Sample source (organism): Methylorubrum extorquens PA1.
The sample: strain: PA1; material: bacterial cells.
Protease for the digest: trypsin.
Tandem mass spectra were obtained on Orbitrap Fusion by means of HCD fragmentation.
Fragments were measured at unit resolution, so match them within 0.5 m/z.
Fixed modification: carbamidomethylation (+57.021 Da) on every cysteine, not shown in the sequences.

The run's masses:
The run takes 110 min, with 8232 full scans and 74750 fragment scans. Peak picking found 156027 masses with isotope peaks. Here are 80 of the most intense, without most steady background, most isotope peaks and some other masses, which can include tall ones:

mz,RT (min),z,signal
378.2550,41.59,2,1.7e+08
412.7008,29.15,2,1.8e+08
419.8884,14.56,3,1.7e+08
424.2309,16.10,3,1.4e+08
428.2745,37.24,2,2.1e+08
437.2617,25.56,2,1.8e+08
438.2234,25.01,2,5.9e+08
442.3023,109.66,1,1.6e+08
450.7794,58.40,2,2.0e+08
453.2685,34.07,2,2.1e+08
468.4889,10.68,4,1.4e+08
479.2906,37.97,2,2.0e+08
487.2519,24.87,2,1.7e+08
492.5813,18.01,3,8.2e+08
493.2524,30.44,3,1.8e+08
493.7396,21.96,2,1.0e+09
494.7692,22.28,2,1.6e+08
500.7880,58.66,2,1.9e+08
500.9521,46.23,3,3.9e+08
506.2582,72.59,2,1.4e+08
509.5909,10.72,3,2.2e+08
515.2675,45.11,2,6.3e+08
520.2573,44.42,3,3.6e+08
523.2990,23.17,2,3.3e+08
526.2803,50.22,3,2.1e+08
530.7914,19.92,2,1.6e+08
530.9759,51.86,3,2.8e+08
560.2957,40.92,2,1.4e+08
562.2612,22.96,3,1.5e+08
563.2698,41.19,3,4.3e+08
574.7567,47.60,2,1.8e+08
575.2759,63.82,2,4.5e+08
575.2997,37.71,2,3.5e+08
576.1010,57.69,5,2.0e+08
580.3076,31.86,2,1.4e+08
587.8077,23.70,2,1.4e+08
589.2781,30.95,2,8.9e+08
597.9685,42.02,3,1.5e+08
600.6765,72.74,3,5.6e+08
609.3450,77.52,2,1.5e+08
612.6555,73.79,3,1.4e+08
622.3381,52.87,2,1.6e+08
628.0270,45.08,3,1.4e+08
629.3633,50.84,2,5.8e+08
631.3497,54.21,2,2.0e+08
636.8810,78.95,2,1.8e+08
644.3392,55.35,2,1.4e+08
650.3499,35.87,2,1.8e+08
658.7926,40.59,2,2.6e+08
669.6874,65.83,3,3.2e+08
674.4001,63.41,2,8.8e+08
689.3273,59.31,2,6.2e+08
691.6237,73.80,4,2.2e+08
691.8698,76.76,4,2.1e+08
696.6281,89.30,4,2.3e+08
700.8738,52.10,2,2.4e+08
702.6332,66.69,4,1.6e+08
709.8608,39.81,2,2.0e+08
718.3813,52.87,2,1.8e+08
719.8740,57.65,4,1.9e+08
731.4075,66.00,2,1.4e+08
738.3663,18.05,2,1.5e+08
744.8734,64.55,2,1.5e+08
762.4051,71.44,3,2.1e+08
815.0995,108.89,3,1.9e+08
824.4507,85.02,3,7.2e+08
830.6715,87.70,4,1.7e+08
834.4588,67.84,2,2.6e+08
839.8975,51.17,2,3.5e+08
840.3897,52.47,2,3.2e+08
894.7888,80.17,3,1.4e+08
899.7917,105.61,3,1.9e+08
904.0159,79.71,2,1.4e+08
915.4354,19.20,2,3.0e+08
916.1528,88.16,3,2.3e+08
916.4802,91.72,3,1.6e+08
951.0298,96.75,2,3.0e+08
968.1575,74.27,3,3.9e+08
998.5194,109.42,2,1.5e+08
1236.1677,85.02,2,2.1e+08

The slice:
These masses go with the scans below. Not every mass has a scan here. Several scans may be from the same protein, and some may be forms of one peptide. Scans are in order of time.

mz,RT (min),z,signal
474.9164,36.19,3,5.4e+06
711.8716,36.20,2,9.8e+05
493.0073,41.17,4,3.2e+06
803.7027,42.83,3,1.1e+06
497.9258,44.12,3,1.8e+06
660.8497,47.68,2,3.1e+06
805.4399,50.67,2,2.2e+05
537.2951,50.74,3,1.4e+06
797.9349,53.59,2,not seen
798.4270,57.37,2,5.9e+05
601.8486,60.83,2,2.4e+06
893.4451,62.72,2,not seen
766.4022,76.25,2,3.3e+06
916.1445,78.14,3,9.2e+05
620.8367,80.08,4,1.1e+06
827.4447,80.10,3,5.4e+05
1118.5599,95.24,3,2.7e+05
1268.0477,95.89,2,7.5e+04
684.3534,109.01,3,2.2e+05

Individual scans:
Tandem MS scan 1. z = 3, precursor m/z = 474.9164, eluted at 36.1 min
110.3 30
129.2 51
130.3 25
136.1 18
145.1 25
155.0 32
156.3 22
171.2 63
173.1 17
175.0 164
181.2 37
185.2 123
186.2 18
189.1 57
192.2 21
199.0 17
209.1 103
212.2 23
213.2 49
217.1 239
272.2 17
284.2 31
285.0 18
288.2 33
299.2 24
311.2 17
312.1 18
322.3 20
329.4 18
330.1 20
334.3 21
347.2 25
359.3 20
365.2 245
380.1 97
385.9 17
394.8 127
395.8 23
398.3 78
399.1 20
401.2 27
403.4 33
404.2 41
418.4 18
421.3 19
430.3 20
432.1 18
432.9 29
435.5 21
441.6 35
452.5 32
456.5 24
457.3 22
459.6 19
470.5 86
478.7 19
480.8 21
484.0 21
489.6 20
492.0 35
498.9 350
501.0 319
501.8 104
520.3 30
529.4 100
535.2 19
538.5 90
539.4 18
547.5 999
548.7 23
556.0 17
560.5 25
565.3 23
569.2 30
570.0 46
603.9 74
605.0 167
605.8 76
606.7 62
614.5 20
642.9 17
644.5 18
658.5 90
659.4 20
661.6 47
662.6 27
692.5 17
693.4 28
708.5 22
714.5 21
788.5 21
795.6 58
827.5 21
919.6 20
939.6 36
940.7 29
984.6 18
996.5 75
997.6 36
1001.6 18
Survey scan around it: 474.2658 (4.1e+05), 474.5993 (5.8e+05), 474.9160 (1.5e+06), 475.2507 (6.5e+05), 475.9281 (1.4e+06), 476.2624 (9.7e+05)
Matched peaks: [(175.0, "y1"), (189.1, "a2"), (217.1, "b2"), (288.2, "y2"), (365.2, "y10³⁺"), (398.3, "y6²⁺"), (470.5, "y8²⁺"), (498.9, "y9²⁺"), (529.4, "y4"), (538.5, "y10-H2O²⁺"), (547.5, "y10²⁺"), (603.9, "y11²⁺"), (658.5, "y5"), (659.4, "y5 iso1"), (795.6, "y6"), (939.6, "y8"), (996.5, "y9"), (997.6, "y9 iso1")]
Sequences that fit:
* TDLPGGSHEQLIR | 99%
From: Uncharacterized protein (BK022_23085, A0A1S1P4N7, Methylorubrum extorquens)

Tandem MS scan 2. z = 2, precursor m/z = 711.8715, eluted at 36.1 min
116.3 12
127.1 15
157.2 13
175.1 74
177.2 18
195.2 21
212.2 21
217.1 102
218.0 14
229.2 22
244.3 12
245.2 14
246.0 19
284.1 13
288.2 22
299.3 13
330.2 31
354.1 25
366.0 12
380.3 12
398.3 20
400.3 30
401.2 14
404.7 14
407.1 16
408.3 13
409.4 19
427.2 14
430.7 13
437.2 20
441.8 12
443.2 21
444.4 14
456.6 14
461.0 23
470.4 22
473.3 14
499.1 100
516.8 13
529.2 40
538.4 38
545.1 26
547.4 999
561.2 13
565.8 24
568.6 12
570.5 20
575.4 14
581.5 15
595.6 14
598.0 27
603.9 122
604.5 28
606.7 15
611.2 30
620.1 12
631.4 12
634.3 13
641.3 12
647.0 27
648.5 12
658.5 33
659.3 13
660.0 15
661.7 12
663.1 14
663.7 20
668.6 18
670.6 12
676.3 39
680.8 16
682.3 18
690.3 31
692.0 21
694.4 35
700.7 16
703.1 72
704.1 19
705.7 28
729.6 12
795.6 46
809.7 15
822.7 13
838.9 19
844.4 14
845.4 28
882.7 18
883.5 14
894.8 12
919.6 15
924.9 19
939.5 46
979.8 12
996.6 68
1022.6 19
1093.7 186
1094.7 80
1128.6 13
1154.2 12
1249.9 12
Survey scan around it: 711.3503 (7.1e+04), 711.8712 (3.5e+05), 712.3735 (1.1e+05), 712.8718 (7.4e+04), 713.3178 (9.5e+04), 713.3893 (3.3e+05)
Same neutral mass as scan 1, at another charge and at about the same time. Shared peaks include scan 1's y6, y6²⁺, y8, y8²⁺, y9, y9²⁺, y10²⁺ and y11²⁺.
Matched peaks: [(175.1, "y1"), (217.1, "b2"), (288.2, "y2"), (330.2, "b3"), (398.3, "y6²⁺"), (470.4, "y8²⁺"), (499.1, "y9²⁺"), (529.2, "y4"), (547.4, "y10²⁺"), (603.9, "y11²⁺"), (658.5, "y5"), (659.3, "y5 iso1"), (703.1, "precursor-H2O²⁺"), (795.6, "y6"), (939.5, "y8"), (996.6, "y9"), (1093.7, "y10"), (1094.7, "y10 iso1")]
Sequences that fit:
* TDLPGGSHEQLIR | 99%
From: Uncharacterized protein (BK022_23085, A0A1S1P4N7, Methylorubrum extorquens)

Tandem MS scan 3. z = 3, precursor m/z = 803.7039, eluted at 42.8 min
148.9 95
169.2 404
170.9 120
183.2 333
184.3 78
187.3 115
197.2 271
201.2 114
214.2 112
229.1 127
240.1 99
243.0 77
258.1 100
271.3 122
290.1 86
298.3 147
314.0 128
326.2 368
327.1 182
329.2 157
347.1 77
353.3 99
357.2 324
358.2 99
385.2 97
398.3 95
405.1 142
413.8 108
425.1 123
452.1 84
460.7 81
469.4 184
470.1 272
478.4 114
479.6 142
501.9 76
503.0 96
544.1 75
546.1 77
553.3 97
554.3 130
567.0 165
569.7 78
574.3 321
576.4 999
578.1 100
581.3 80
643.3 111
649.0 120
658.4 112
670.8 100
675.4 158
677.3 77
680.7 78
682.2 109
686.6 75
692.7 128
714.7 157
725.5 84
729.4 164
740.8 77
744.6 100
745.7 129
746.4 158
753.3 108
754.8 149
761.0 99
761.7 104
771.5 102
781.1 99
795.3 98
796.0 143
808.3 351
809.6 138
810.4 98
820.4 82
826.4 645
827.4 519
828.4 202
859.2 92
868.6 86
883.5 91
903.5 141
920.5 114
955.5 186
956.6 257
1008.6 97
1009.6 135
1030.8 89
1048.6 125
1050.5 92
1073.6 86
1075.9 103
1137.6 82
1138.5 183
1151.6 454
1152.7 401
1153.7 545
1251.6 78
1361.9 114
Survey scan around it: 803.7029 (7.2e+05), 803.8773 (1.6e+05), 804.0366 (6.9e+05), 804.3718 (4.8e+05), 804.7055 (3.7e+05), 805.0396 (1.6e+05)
Matched peaks: [(243.0, "b2-NH3"), (290.1, "y2"), (329.2, "b3-H2O"), (347.1, "b3"), (478.4, "y8²⁺"), (576.4, "y10²⁺"), (658.4, "y5"), (675.4, "b7-NH3"), (729.4, "y6"), (820.4, "b9"), (826.4, "y7"), (955.5, "y8"), (956.6, "b19²⁺"), (1048.6, "b11"), (1075.9, "y21²⁺"), (1151.6, "y10"), (1152.7, "y10 iso1"), (1361.9, "y12")]
Sequences that fit:
* MQSSGNSAGVEPIPVEPACAHDR | 99%
From: Helix-turn-helix domain-containing protein (KEC54_07795, A0A2N9AVI6, Methylorubrum extorquens)

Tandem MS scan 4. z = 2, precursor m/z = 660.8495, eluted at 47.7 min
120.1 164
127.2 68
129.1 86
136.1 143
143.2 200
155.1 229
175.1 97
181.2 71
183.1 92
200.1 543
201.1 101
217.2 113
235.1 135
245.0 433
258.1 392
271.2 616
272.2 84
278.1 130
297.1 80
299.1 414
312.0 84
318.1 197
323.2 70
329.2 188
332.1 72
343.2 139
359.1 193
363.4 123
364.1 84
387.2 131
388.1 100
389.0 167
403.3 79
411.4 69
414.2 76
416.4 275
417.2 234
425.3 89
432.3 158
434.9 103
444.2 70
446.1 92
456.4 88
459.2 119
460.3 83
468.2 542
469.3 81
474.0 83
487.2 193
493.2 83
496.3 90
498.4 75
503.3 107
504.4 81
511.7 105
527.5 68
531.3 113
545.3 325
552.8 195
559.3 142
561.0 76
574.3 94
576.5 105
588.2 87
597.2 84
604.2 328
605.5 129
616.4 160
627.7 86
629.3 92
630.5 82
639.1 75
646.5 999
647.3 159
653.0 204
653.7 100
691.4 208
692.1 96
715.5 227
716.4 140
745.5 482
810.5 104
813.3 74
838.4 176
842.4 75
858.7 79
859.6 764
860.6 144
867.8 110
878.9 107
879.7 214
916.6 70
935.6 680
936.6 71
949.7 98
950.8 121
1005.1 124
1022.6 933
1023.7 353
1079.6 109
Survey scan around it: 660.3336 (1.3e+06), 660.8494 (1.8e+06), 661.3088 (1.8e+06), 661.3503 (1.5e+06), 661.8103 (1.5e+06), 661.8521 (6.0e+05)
Matched peaks: [(129.1, "b2"), (136.1, "immonium Y"), (175.1, "y1"), (200.1, "b3"), (271.2, "a4 or y2-NH3"), (299.1, "b4"), (359.1, "y3"), (416.4, "y4"), (444.2, "b5-H2O"), (527.5, "y5-H2O"), (545.3, "y5"), (559.3, "b6-NH3"), (576.5, "b6"), (646.5, "y6"), (647.3, "y6 iso1"), (745.5, "y7"), (842.4, "y8-NH3"), (859.6, "y8"), (860.6, "y8 iso1"), (1022.6, "y9"), (1023.7, "y9 iso1")]
Sequences that fit:
* AGAVYNVTEGALR | 99%
From: Helix-turn-helix domain-containing protein (KEC54_07795, A0A2N9AVI6, Methylorubrum extorquens)

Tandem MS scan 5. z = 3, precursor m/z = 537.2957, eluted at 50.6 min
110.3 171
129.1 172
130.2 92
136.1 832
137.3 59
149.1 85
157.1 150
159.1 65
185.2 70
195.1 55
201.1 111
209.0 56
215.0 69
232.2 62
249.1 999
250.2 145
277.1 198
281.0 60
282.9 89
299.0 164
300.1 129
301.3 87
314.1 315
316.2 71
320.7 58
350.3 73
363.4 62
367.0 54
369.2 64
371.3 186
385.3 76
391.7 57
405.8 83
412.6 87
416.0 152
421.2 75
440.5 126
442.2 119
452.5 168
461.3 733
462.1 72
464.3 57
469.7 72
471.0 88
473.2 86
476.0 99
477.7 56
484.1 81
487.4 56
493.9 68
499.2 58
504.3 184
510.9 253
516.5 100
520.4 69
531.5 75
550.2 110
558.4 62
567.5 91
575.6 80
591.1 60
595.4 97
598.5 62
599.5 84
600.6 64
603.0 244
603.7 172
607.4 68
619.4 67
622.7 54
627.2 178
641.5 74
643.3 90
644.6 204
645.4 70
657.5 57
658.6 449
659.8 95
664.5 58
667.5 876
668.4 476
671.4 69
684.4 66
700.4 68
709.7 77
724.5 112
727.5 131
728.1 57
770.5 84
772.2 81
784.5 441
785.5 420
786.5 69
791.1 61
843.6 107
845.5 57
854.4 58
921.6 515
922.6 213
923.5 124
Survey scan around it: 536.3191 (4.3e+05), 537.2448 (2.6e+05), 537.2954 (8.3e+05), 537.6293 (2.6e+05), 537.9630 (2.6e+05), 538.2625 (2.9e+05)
Matched peaks: [(110.3, "immonium H"), (136.1, "immonium Y"), (157.1, "y1-H2O"), (249.1, "a2"), (277.1, "b2"), (371.3, "y3"), (442.2, "y4 or b8²⁺"), (461.3, "y9²⁺"), (510.9, "y10²⁺"), (567.5, "y11²⁺"), (598.5, "y6"), (603.0, "y12²⁺"), (658.6, "y13-H2O²⁺"), (667.5, "y13²⁺"), (671.4, "b6-H2O"), (727.5, "y7"), (784.5, "y8"), (921.6, "y9"), (922.6, "y9 iso1")]
Sequences that fit:
* YIEALVHGEGVAPVR | 99%
From: Exodeoxyribonuclease III (BK022_16790, A0A1S1P581, Methylorubrum extorquens)

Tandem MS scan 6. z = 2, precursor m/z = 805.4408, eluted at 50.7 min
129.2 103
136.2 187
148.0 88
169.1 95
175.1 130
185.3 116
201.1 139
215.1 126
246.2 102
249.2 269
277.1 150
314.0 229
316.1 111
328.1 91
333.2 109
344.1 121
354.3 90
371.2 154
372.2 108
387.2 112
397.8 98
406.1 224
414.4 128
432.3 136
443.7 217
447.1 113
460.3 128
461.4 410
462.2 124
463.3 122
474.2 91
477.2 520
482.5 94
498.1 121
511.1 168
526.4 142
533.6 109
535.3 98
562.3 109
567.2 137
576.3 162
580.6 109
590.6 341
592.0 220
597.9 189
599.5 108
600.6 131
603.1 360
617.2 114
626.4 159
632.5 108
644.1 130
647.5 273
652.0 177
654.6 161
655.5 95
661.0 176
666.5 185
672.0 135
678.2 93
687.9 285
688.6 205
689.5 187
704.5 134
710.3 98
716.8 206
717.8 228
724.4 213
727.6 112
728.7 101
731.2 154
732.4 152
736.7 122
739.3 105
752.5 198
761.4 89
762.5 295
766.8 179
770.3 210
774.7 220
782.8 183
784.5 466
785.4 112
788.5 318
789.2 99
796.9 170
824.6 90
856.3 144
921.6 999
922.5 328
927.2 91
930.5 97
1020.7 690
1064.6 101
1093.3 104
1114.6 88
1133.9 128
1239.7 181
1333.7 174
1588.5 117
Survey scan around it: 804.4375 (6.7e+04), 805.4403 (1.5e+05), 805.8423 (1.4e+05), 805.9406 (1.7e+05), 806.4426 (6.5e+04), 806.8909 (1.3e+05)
Same neutral mass as scan 5, in a different charge state and at about the same time. Recurring here: scan 5's b2, y3, y7, y8, y9, y9²⁺, y10²⁺ and y12²⁺.
Matched peaks: [(175.1, "y1"), (249.2, "a2"), (277.1, "b2"), (354.3, "y3-NH3"), (371.2, "y3"), (406.1, "b3"), (461.4, "y9²⁺"), (477.2, "b4"), (511.1, "y10²⁺"), (562.3, "a5"), (590.6, "b5"), (603.1, "y12²⁺"), (727.6, "y7"), (784.5, "y8"), (785.4, "y8 iso1"), (921.6, "y9"), (922.5, "y9 iso1"), (1020.7, "y10"), (1133.9, "y11"), (1239.7, "b12"), (1333.7, "y13")]
Sequences that fit:
* YIEALVHGEGVAPVR | 99%
From: Exodeoxyribonuclease III (BK022_16790, A0A1S1P581, Methylorubrum extorquens)

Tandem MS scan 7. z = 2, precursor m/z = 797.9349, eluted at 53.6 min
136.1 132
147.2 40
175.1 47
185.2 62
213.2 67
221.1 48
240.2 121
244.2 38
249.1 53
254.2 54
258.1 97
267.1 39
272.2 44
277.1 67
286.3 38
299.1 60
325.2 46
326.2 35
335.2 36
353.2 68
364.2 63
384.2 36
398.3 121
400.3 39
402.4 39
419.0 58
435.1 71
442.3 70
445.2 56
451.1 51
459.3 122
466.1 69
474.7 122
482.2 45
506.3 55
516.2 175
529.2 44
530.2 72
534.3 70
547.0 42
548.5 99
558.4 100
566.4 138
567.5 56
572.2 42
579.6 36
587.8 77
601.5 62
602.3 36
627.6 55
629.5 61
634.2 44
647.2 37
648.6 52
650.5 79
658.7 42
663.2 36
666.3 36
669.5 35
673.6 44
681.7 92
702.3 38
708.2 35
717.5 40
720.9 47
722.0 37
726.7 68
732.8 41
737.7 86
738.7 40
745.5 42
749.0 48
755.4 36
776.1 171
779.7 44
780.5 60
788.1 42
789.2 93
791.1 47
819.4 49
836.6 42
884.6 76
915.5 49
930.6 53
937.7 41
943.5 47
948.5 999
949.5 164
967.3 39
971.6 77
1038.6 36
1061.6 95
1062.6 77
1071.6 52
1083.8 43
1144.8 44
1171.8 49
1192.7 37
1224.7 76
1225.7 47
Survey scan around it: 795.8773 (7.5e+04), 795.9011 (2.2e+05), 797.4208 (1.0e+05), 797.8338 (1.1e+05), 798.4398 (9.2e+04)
Matched peaks: [(136.1, "immonium Y"), (147.2, "y1"), (240.2, "b3-H2O"), (244.2, "y2"), (258.1, "b3"), (353.2, "b4-H2O"), (398.3, "y4"), (474.7, "y10²⁺"), (506.3, "a5"), (516.2, "b5-H2O"), (534.3, "b5"), (548.5, "y6-H2O"), (566.4, "y6"), (567.5, "y6 iso1"), (629.5, "b6-H2O"), (789.2, "precursor-H2O²⁺"), (915.5, "b9"), (948.5, "y10"), (949.5, "y10 iso1"), (1061.6, "y11"), (1062.6, "y11 iso1"), (1224.7, "y12"), (1225.7, "y12 iso1")]
Sequences that fit:
* VASIYLPNGNPAPGPK | 99%
From: Exodeoxyribonuclease III (BK022_16790, A0A1S1P581, Methylorubrum extorquens)

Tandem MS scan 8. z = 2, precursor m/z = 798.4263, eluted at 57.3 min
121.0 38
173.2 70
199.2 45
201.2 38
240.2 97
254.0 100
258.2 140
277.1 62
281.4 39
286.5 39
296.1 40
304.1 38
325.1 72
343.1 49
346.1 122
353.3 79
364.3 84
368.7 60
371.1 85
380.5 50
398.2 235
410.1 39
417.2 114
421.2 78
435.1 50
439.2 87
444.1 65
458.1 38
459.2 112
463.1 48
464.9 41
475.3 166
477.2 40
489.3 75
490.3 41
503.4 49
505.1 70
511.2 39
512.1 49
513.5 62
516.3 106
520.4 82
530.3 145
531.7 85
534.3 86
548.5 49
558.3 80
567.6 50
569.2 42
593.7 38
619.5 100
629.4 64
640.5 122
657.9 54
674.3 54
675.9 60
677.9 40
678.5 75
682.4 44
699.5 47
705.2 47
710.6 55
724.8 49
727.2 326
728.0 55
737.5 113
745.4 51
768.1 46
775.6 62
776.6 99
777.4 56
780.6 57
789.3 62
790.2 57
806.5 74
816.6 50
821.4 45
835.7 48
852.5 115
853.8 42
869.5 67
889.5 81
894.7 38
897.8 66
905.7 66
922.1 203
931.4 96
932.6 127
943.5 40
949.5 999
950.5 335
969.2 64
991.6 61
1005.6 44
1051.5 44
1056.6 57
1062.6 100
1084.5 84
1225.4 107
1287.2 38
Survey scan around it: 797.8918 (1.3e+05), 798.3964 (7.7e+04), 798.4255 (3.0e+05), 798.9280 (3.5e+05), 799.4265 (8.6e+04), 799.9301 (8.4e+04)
Relative to scan 7, the neutral mass is about 0.98 Da heavier. Recurring here: scan 7's b3, b5 and y4.
Matched peaks: [(240.2, "b3-H2O"), (258.2, "b3"), (353.3, "b4-H2O"), (371.1, "b4"), (398.2, "y4"), (475.3, "y10²⁺"), (516.3, "b5-H2O"), (531.7, "y11²⁺"), (534.3, "b5"), (619.5, "a6"), (629.4, "b6-H2O"), (737.5, "y8"), (852.5, "y9"), (932.6, "y10-NH3"), (949.5, "y10"), (950.5, "y10 iso1"), (1062.6, "y11"), (1225.4, "y12")]
Sequences that fit:
* VASIYLPN[+0.9840]GNPAPGPK | 80%
* VASIYLPNGN[+0.9840]PAPGPK | 5%
The peaks do not settle the modification site.
From: Exodeoxyribonuclease III (BK022_16790, A0A1S1P581, Methylorubrum extorquens)

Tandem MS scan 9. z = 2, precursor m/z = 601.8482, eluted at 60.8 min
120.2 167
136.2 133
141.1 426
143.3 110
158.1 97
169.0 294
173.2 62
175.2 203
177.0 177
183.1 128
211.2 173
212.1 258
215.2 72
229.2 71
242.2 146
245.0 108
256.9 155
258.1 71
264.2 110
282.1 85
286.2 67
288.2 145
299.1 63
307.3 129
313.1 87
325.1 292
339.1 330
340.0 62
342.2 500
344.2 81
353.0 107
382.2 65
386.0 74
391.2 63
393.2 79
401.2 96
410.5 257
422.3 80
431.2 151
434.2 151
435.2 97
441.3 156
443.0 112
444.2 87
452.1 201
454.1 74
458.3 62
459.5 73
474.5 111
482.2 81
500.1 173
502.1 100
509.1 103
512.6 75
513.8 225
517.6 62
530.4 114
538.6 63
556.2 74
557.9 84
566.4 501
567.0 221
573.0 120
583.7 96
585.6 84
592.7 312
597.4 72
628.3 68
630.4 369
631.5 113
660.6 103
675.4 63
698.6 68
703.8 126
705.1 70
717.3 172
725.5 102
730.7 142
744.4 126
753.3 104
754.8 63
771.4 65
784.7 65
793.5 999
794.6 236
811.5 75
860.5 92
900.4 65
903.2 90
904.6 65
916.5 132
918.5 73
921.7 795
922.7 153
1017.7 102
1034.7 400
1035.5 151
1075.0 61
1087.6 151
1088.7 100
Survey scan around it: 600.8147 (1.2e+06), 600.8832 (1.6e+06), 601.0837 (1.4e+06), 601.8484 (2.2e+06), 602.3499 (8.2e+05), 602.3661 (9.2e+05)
Matched peaks: [(136.2, "immonium Y"), (141.1, "a2"), (169.0, "b2"), (175.2, "y1"), (264.2, "b3-H2O"), (288.2, "y2"), (382.2, "a4"), (393.2, "b4-NH3"), (401.2, "y3"), (410.5, "b4"), (566.4, "y9²⁺"), (592.7, "precursor-H2O²⁺"), (630.4, "y5"), (631.5, "y5 iso1"), (793.5, "y6"), (794.6, "y6 iso1"), (904.6, "y7-NH3"), (921.7, "y7"), (922.7, "y7 iso1"), (1034.7, "y8"), (1035.5, "y8 iso1")]
Sequences that fit:
* APLQYTQLLR | 99%
From: Exodeoxyribonuclease III (BK022_16790, A0A1S1P581, Methylorubrum extorquens)

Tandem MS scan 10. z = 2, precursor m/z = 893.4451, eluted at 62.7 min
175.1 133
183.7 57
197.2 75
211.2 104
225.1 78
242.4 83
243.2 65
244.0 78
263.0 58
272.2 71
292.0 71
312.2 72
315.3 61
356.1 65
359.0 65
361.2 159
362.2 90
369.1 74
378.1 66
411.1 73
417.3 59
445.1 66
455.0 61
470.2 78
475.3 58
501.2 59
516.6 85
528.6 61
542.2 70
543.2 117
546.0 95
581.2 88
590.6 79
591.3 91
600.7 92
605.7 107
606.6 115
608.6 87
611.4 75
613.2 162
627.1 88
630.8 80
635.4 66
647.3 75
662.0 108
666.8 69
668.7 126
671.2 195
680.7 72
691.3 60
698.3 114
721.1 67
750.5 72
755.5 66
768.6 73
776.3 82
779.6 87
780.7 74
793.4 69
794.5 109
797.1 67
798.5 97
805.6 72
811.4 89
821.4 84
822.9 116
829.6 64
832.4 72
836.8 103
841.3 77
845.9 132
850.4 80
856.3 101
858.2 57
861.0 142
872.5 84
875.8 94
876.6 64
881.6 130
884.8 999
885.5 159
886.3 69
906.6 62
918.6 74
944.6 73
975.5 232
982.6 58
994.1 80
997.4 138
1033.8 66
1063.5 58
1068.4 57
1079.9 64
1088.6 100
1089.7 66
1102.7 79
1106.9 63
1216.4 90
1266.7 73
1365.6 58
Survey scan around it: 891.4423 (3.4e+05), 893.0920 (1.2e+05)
Matched peaks: [(175.1, "y1"), (244.0, "b2"), (361.2, "y3"), (543.2, "b5-H2O"), (591.3, "y5"), (698.3, "b6"), (793.4, "b7-H2O"), (811.4, "b7"), (884.8, "precursor-H2O²⁺"), (918.6, "y8"), (975.5, "y9"), (1088.6, "y10"), (1089.7, "y10 iso1")]
Sequences that fit:
* QDMADHLGLTIETVSR | 99%
From: Helix-turn-helix domain-containing protein (KEC54_07795, A0A2N9AVI6, Methylorubrum extorquens)

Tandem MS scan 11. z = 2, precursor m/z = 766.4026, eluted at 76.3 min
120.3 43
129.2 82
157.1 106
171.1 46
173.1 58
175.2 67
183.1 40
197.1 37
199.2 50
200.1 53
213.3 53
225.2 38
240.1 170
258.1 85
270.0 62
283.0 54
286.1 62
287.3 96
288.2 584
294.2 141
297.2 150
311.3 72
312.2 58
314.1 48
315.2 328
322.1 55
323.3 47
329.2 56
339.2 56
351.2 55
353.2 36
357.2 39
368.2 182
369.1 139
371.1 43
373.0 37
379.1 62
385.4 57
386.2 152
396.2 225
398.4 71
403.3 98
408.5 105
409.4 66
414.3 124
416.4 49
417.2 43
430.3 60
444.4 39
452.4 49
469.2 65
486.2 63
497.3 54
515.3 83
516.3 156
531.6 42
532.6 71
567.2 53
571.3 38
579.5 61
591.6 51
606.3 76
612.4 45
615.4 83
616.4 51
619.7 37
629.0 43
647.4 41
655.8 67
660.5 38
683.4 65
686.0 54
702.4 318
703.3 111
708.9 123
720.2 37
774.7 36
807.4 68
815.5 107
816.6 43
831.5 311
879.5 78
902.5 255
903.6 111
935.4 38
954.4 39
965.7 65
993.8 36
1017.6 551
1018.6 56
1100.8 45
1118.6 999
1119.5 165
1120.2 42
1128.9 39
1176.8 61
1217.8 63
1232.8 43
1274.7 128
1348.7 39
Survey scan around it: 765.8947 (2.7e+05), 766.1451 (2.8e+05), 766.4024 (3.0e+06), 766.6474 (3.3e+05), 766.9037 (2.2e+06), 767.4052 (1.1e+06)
Matched peaks: [(157.1, "y1-H2O"), (175.2, "y1"), (240.1, "b3-H2O"), (258.1, "b3"), (287.3, "a4"), (288.2, "y2"), (297.2, "b4-H2O"), (315.2, "b4"), (386.2, "a5 or y3-NH3"), (396.2, "b5-H2O"), (403.3, "y3"), (414.3, "b5"), (497.3, "b6-H2O"), (515.3, "b6"), (516.3, "y4"), (612.4, "b7-H2O"), (615.4, "y5"), (683.4, "b8-H2O"), (702.4, "y6"), (703.3, "y6 iso1"), (831.5, "y7"), (902.5, "y8"), (903.6, "y8 iso1"), (1017.6, "y9"), (1018.6, "y9 iso1"), (1118.6, "y10"), (1119.5, "y10 iso1"), (1274.7, "y12")]
Sequences that fit:
* GSLGVTDAESVLDLR | 99%
From: Uncharacterized protein (BK022_15125, A0A1S1P3Z5, Methylorubrum extorquens)

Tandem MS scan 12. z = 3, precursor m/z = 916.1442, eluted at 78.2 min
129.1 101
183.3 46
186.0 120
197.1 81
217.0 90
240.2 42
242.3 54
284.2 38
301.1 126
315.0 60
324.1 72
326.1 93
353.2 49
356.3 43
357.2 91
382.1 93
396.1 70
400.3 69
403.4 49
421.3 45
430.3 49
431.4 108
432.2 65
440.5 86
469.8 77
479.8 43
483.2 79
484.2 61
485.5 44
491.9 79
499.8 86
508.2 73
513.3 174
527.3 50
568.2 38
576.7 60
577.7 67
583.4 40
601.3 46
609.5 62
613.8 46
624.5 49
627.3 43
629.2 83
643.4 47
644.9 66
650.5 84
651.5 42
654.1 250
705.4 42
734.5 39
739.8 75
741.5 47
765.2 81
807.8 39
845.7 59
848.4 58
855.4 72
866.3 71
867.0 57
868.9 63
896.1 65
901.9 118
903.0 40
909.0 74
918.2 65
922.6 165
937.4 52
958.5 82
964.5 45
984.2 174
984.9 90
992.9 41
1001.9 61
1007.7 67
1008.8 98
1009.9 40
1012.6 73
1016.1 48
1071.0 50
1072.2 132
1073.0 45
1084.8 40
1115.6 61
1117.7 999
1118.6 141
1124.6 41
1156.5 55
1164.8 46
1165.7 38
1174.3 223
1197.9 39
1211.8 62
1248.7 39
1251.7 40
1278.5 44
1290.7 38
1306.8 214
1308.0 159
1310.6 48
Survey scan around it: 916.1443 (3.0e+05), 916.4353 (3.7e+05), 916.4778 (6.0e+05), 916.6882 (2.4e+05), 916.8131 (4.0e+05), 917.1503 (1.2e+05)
Matched peaks: [(217.0, "y3²⁺"), (301.1, "b2"), (382.1, "b3-H2O or b7-H2O²⁺"), (400.3, "b3"), (431.4, "y8²⁺"), (513.3, "b4"), (654.1, "y13²⁺"), (958.5, "y9"), (984.2, "y19²⁺"), (1012.6, "y20²⁺"), (1117.7, "y22²⁺"), (1174.3, "y23²⁺"), (1306.8, "y13")]
Sequences that fit:
* [+43.0058]-EKVLPLGDDVAFIPGHGPTGTLGQER | 65%
* EK[+43.0058]VLPLGDDVAFIPGHGPTGTLGQER | 25%
The peaks do not settle the modification site.
From: Uncharacterized protein (BK022_23085, A0A1S1P4N7, Methylorubrum extorquens)

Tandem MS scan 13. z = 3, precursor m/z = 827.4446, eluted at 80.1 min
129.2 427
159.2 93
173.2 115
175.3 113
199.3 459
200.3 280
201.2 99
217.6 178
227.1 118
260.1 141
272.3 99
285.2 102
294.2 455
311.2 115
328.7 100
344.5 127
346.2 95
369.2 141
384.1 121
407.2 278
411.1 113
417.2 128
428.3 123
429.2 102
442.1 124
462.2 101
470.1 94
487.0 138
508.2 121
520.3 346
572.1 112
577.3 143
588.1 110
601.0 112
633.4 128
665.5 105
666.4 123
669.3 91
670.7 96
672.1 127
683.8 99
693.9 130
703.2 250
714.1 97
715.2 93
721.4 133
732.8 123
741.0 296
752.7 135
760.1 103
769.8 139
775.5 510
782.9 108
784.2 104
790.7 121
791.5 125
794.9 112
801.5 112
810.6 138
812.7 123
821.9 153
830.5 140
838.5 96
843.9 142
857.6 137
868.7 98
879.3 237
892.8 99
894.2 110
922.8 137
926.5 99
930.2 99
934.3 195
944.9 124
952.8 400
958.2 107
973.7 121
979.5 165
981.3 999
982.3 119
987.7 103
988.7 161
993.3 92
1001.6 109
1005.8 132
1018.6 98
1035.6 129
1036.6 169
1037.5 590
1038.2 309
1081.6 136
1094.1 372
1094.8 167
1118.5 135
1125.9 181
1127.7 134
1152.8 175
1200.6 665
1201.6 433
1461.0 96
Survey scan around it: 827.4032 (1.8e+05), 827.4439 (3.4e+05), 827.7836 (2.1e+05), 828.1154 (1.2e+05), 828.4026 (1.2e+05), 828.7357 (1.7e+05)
Matched peaks: [(129.2, "a2 or y1-H2O"), (260.1, "y2"), (294.2, "b3"), (407.2, "b4"), (520.3, "b5"), (577.3, "b6"), (601.0, "y10²⁺"), (775.5, "y20³⁺"), (879.3, "y15²⁺"), (952.8, "y16²⁺"), (981.3, "y17²⁺"), (988.7, "y8"), (1037.5, "y18²⁺"), (1081.6, "b10"), (1094.1, "y19²⁺"), (1152.8, "b11"), (1200.6, "y10"), (1201.6, "y10 iso1")]
Sequences that fit:
* VGHLLGFLDEAKPDVVCLQELK | 99%
From: Exodeoxyribonuclease III (BK022_16790, A0A1S1P581, Methylorubrum extorquens)

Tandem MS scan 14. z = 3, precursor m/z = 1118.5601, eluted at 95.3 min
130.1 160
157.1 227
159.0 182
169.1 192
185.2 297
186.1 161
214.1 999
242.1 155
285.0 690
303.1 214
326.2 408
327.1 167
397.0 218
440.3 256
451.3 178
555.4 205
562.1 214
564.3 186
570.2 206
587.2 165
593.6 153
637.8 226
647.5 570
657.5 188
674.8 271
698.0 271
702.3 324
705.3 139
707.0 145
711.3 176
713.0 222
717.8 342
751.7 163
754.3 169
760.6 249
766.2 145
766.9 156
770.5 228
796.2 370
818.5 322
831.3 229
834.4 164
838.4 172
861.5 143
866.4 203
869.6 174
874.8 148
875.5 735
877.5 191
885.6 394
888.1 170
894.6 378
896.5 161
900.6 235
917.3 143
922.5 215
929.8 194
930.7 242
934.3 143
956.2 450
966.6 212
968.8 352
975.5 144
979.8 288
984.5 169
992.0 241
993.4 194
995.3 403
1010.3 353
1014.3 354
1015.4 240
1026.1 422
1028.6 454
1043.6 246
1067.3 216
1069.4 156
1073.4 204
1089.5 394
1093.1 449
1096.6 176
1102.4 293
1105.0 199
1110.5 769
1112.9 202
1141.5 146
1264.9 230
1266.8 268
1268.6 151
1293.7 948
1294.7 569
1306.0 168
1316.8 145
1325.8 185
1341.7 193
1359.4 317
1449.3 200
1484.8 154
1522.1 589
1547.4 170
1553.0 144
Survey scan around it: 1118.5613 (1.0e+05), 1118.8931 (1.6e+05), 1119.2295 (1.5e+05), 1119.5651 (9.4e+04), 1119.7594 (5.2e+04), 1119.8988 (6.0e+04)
Matched peaks: [(157.1, "b1 or y1-H2O"), (214.1, "b2"), (285.0, "a3 or y3-H2O"), (303.1, "y3"), (647.5, "y13²⁺"), (838.4, "y8"), (861.5, "y17²⁺"), (966.6, "y10"), (992.0, "y19²⁺"), (1293.7, "y13"), (1294.7, "y13 iso1")]
Sequences that fit:
* [+43.0058]-LGVPVEGPHEADKFLLDSLPETGASYGIDGAR | 35%
From: Uncharacterized protein (BK022_23085, A0A1S1P4N7, Methylorubrum extorquens), if the peptide is right

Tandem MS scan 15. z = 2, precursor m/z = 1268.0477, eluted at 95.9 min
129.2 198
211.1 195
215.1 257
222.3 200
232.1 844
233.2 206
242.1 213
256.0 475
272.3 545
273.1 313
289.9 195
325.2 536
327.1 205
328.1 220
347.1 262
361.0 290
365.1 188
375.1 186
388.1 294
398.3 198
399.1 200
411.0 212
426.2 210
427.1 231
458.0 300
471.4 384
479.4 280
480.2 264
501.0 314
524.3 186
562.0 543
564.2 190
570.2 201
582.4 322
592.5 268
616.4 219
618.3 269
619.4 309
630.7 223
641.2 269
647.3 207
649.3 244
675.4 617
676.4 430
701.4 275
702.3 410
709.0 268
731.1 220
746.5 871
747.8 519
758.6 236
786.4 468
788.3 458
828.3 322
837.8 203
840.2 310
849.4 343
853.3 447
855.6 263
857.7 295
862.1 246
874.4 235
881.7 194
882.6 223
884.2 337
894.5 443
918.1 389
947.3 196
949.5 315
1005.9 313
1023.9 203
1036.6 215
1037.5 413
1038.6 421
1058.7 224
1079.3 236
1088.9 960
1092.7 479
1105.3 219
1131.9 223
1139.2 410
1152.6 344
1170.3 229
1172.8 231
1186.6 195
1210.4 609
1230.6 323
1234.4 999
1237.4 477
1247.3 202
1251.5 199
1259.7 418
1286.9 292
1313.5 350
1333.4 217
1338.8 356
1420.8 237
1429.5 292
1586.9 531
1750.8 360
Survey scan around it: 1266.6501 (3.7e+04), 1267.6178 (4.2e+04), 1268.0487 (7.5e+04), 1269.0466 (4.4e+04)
Matched peaks: [(215.1, "b2-NH3"), (232.1, "b2"), (272.3, "y2"), (361.0, "b3"), (616.4, "b6"), (618.3, "y4"), (675.4, "y5"), (746.5, "y6"), (786.4, "b8"), (874.4, "y7"), (949.5, "b9"), (1037.5, "y8"), (1152.6, "y9"), (1338.8, "y10"), (1586.9, "y12")]
Sequences that fit:
* ACEPSAGLYTFWDYQAGCWPR | 99%
From: Exodeoxyribonuclease III (BK022_16790, A0A1S1P581, Methylorubrum extorquens)

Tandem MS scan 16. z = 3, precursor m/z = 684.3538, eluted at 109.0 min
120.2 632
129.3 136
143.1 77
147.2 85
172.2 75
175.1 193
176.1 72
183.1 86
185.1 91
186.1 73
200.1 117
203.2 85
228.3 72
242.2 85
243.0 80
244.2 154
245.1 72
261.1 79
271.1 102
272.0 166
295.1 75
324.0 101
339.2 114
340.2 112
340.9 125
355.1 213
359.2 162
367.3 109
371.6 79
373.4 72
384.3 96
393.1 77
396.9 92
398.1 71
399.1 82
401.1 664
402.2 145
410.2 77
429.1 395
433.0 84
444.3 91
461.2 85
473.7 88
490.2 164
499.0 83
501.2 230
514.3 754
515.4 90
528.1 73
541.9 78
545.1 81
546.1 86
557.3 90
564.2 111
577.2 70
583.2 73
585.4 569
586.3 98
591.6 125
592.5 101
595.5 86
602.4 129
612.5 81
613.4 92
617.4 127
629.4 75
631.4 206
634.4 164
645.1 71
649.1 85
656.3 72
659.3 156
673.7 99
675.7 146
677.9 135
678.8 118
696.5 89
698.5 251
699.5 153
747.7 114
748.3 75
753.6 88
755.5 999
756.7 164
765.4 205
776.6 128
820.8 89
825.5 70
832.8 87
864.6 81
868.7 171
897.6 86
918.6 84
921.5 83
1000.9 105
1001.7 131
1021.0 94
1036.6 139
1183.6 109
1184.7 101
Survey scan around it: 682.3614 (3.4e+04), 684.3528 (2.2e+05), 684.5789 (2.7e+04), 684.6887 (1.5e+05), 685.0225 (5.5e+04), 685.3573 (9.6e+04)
Matched peaks: [(120.2, "immonium F"), (175.1, "y1"), (200.1, "a2"), (228.3, "b2"), (359.2, "b3"), (401.1, "y3"), (402.2, "y3 iso1"), (461.2, "b9²⁺"), (514.3, "y4"), (515.4, "y4 iso1"), (585.4, "y5"), (586.3, "y5 iso1"), (634.4, "b6"), (649.1, "b12²⁺"), (698.5, "y6"), (748.3, "b7-NH3"), (755.5, "y7"), (756.7, "y7 iso1"), (765.4, "b7"), (864.6, "b8"), (868.7, "y8"), (921.5, "b9"), (1036.6, "b10"), (1183.6, "b11"), (1184.7, "b11 iso1")]
Sequences that fit:
* QVMGFAMVGDFLGLALPER | 99%
From: Helix-turn-helix domain-containing protein (KEC54_07795, A0A2N9AVI6, Methylorubrum extorquens)

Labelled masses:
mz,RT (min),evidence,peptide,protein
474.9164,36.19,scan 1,TDLPGGSHEQLIR,Uncharacterized protein (A0A1S1P4N7)
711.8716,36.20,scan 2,TDLPGGSHEQLIR,Uncharacterized protein (A0A1S1P4N7)
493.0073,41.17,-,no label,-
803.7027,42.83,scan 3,MQSSGNSAGVEPIPVEPACAHDR,Helix-turn-helix domain-containing protein (A0A2N9AVI6)
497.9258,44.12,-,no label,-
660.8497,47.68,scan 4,AGAVYNVTEGALR,Helix-turn-helix domain-containing protein (A0A2N9AVI6)
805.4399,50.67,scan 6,YIEALVHGEGVAPVR,Exodeoxyribonuclease III (A0A1S1P581)
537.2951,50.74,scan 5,YIEALVHGEGVAPVR,Exodeoxyribonuclease III (A0A1S1P581)
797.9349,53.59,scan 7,VASIYLPNGNPAPGPK,Exodeoxyribonuclease III (A0A1S1P581)
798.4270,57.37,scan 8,VASIYLPN[+0.9840]GNPAPGPK (site uncertain),Exodeoxyribonuclease III (A0A1S1P581)
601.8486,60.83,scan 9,APLQYTQLLR,Exodeoxyribonuclease III (A0A1S1P581)
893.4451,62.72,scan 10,QDMADHLGLTIETVSR,Helix-turn-helix domain-containing protein (A0A2N9AVI6)
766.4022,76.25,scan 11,GSLGVTDAESVLDLR,Uncharacterized protein (A0A1S1P3Z5)
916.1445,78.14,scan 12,[+43.0058]-EKVLPLGDDVAFIPGHGPTGTLGQER (site uncertain),Uncharacterized protein (A0A1S1P4N7)
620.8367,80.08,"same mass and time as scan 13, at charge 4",VGHLLGFLDEAKPDVVCLQELK,Exodeoxyribonuclease III (A0A1S1P581)
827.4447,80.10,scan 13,VGHLLGFLDEAKPDVVCLQELK,Exodeoxyribonuclease III (A0A1S1P581)
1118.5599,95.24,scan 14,[+43.0058]-LGVPVEGPHEADKFLLDSLPETGASYGIDGAR (only a guess),"Uncharacterized protein (A0A1S1P4N7), if the peptide is right"
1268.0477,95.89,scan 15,ACEPSAGLYTFWDYQAGCWPR,Exodeoxyribonuclease III (A0A1S1P581)
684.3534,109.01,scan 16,QVMGFAMVGDFLGLALPER,Helix-turn-helix domain-containing protein (A0A2N9AVI6)

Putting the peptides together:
- Scans 1, 2 and 12: 2 peptides of Uncharacterized protein (BK022_23085, A0A1S1P4N7, Methylorubrum extorquens). These scans cover residues 165-177 and 181-206 of its 214 residues. Scan 14 may belong here too.
- Scans 3, 4, 10 and 16: 4 peptides of Helix-turn-helix domain-containing protein (KEC54_07795, A0A2N9AVI6, Methylorubrum extorquens). These scans cover residues 1-23, 72-84, 95-113 and 203-218 of its 250 residues.
- Scans 5, 6, 7, 8, 9, 13 and 15: 5 peptides of Exodeoxyribonuclease III (BK022_16790, A0A1S1P581, Methylorubrum extorquens). These scans cover residues 15-36, 71-80, 93-123 and 197-217 of its 264 residues.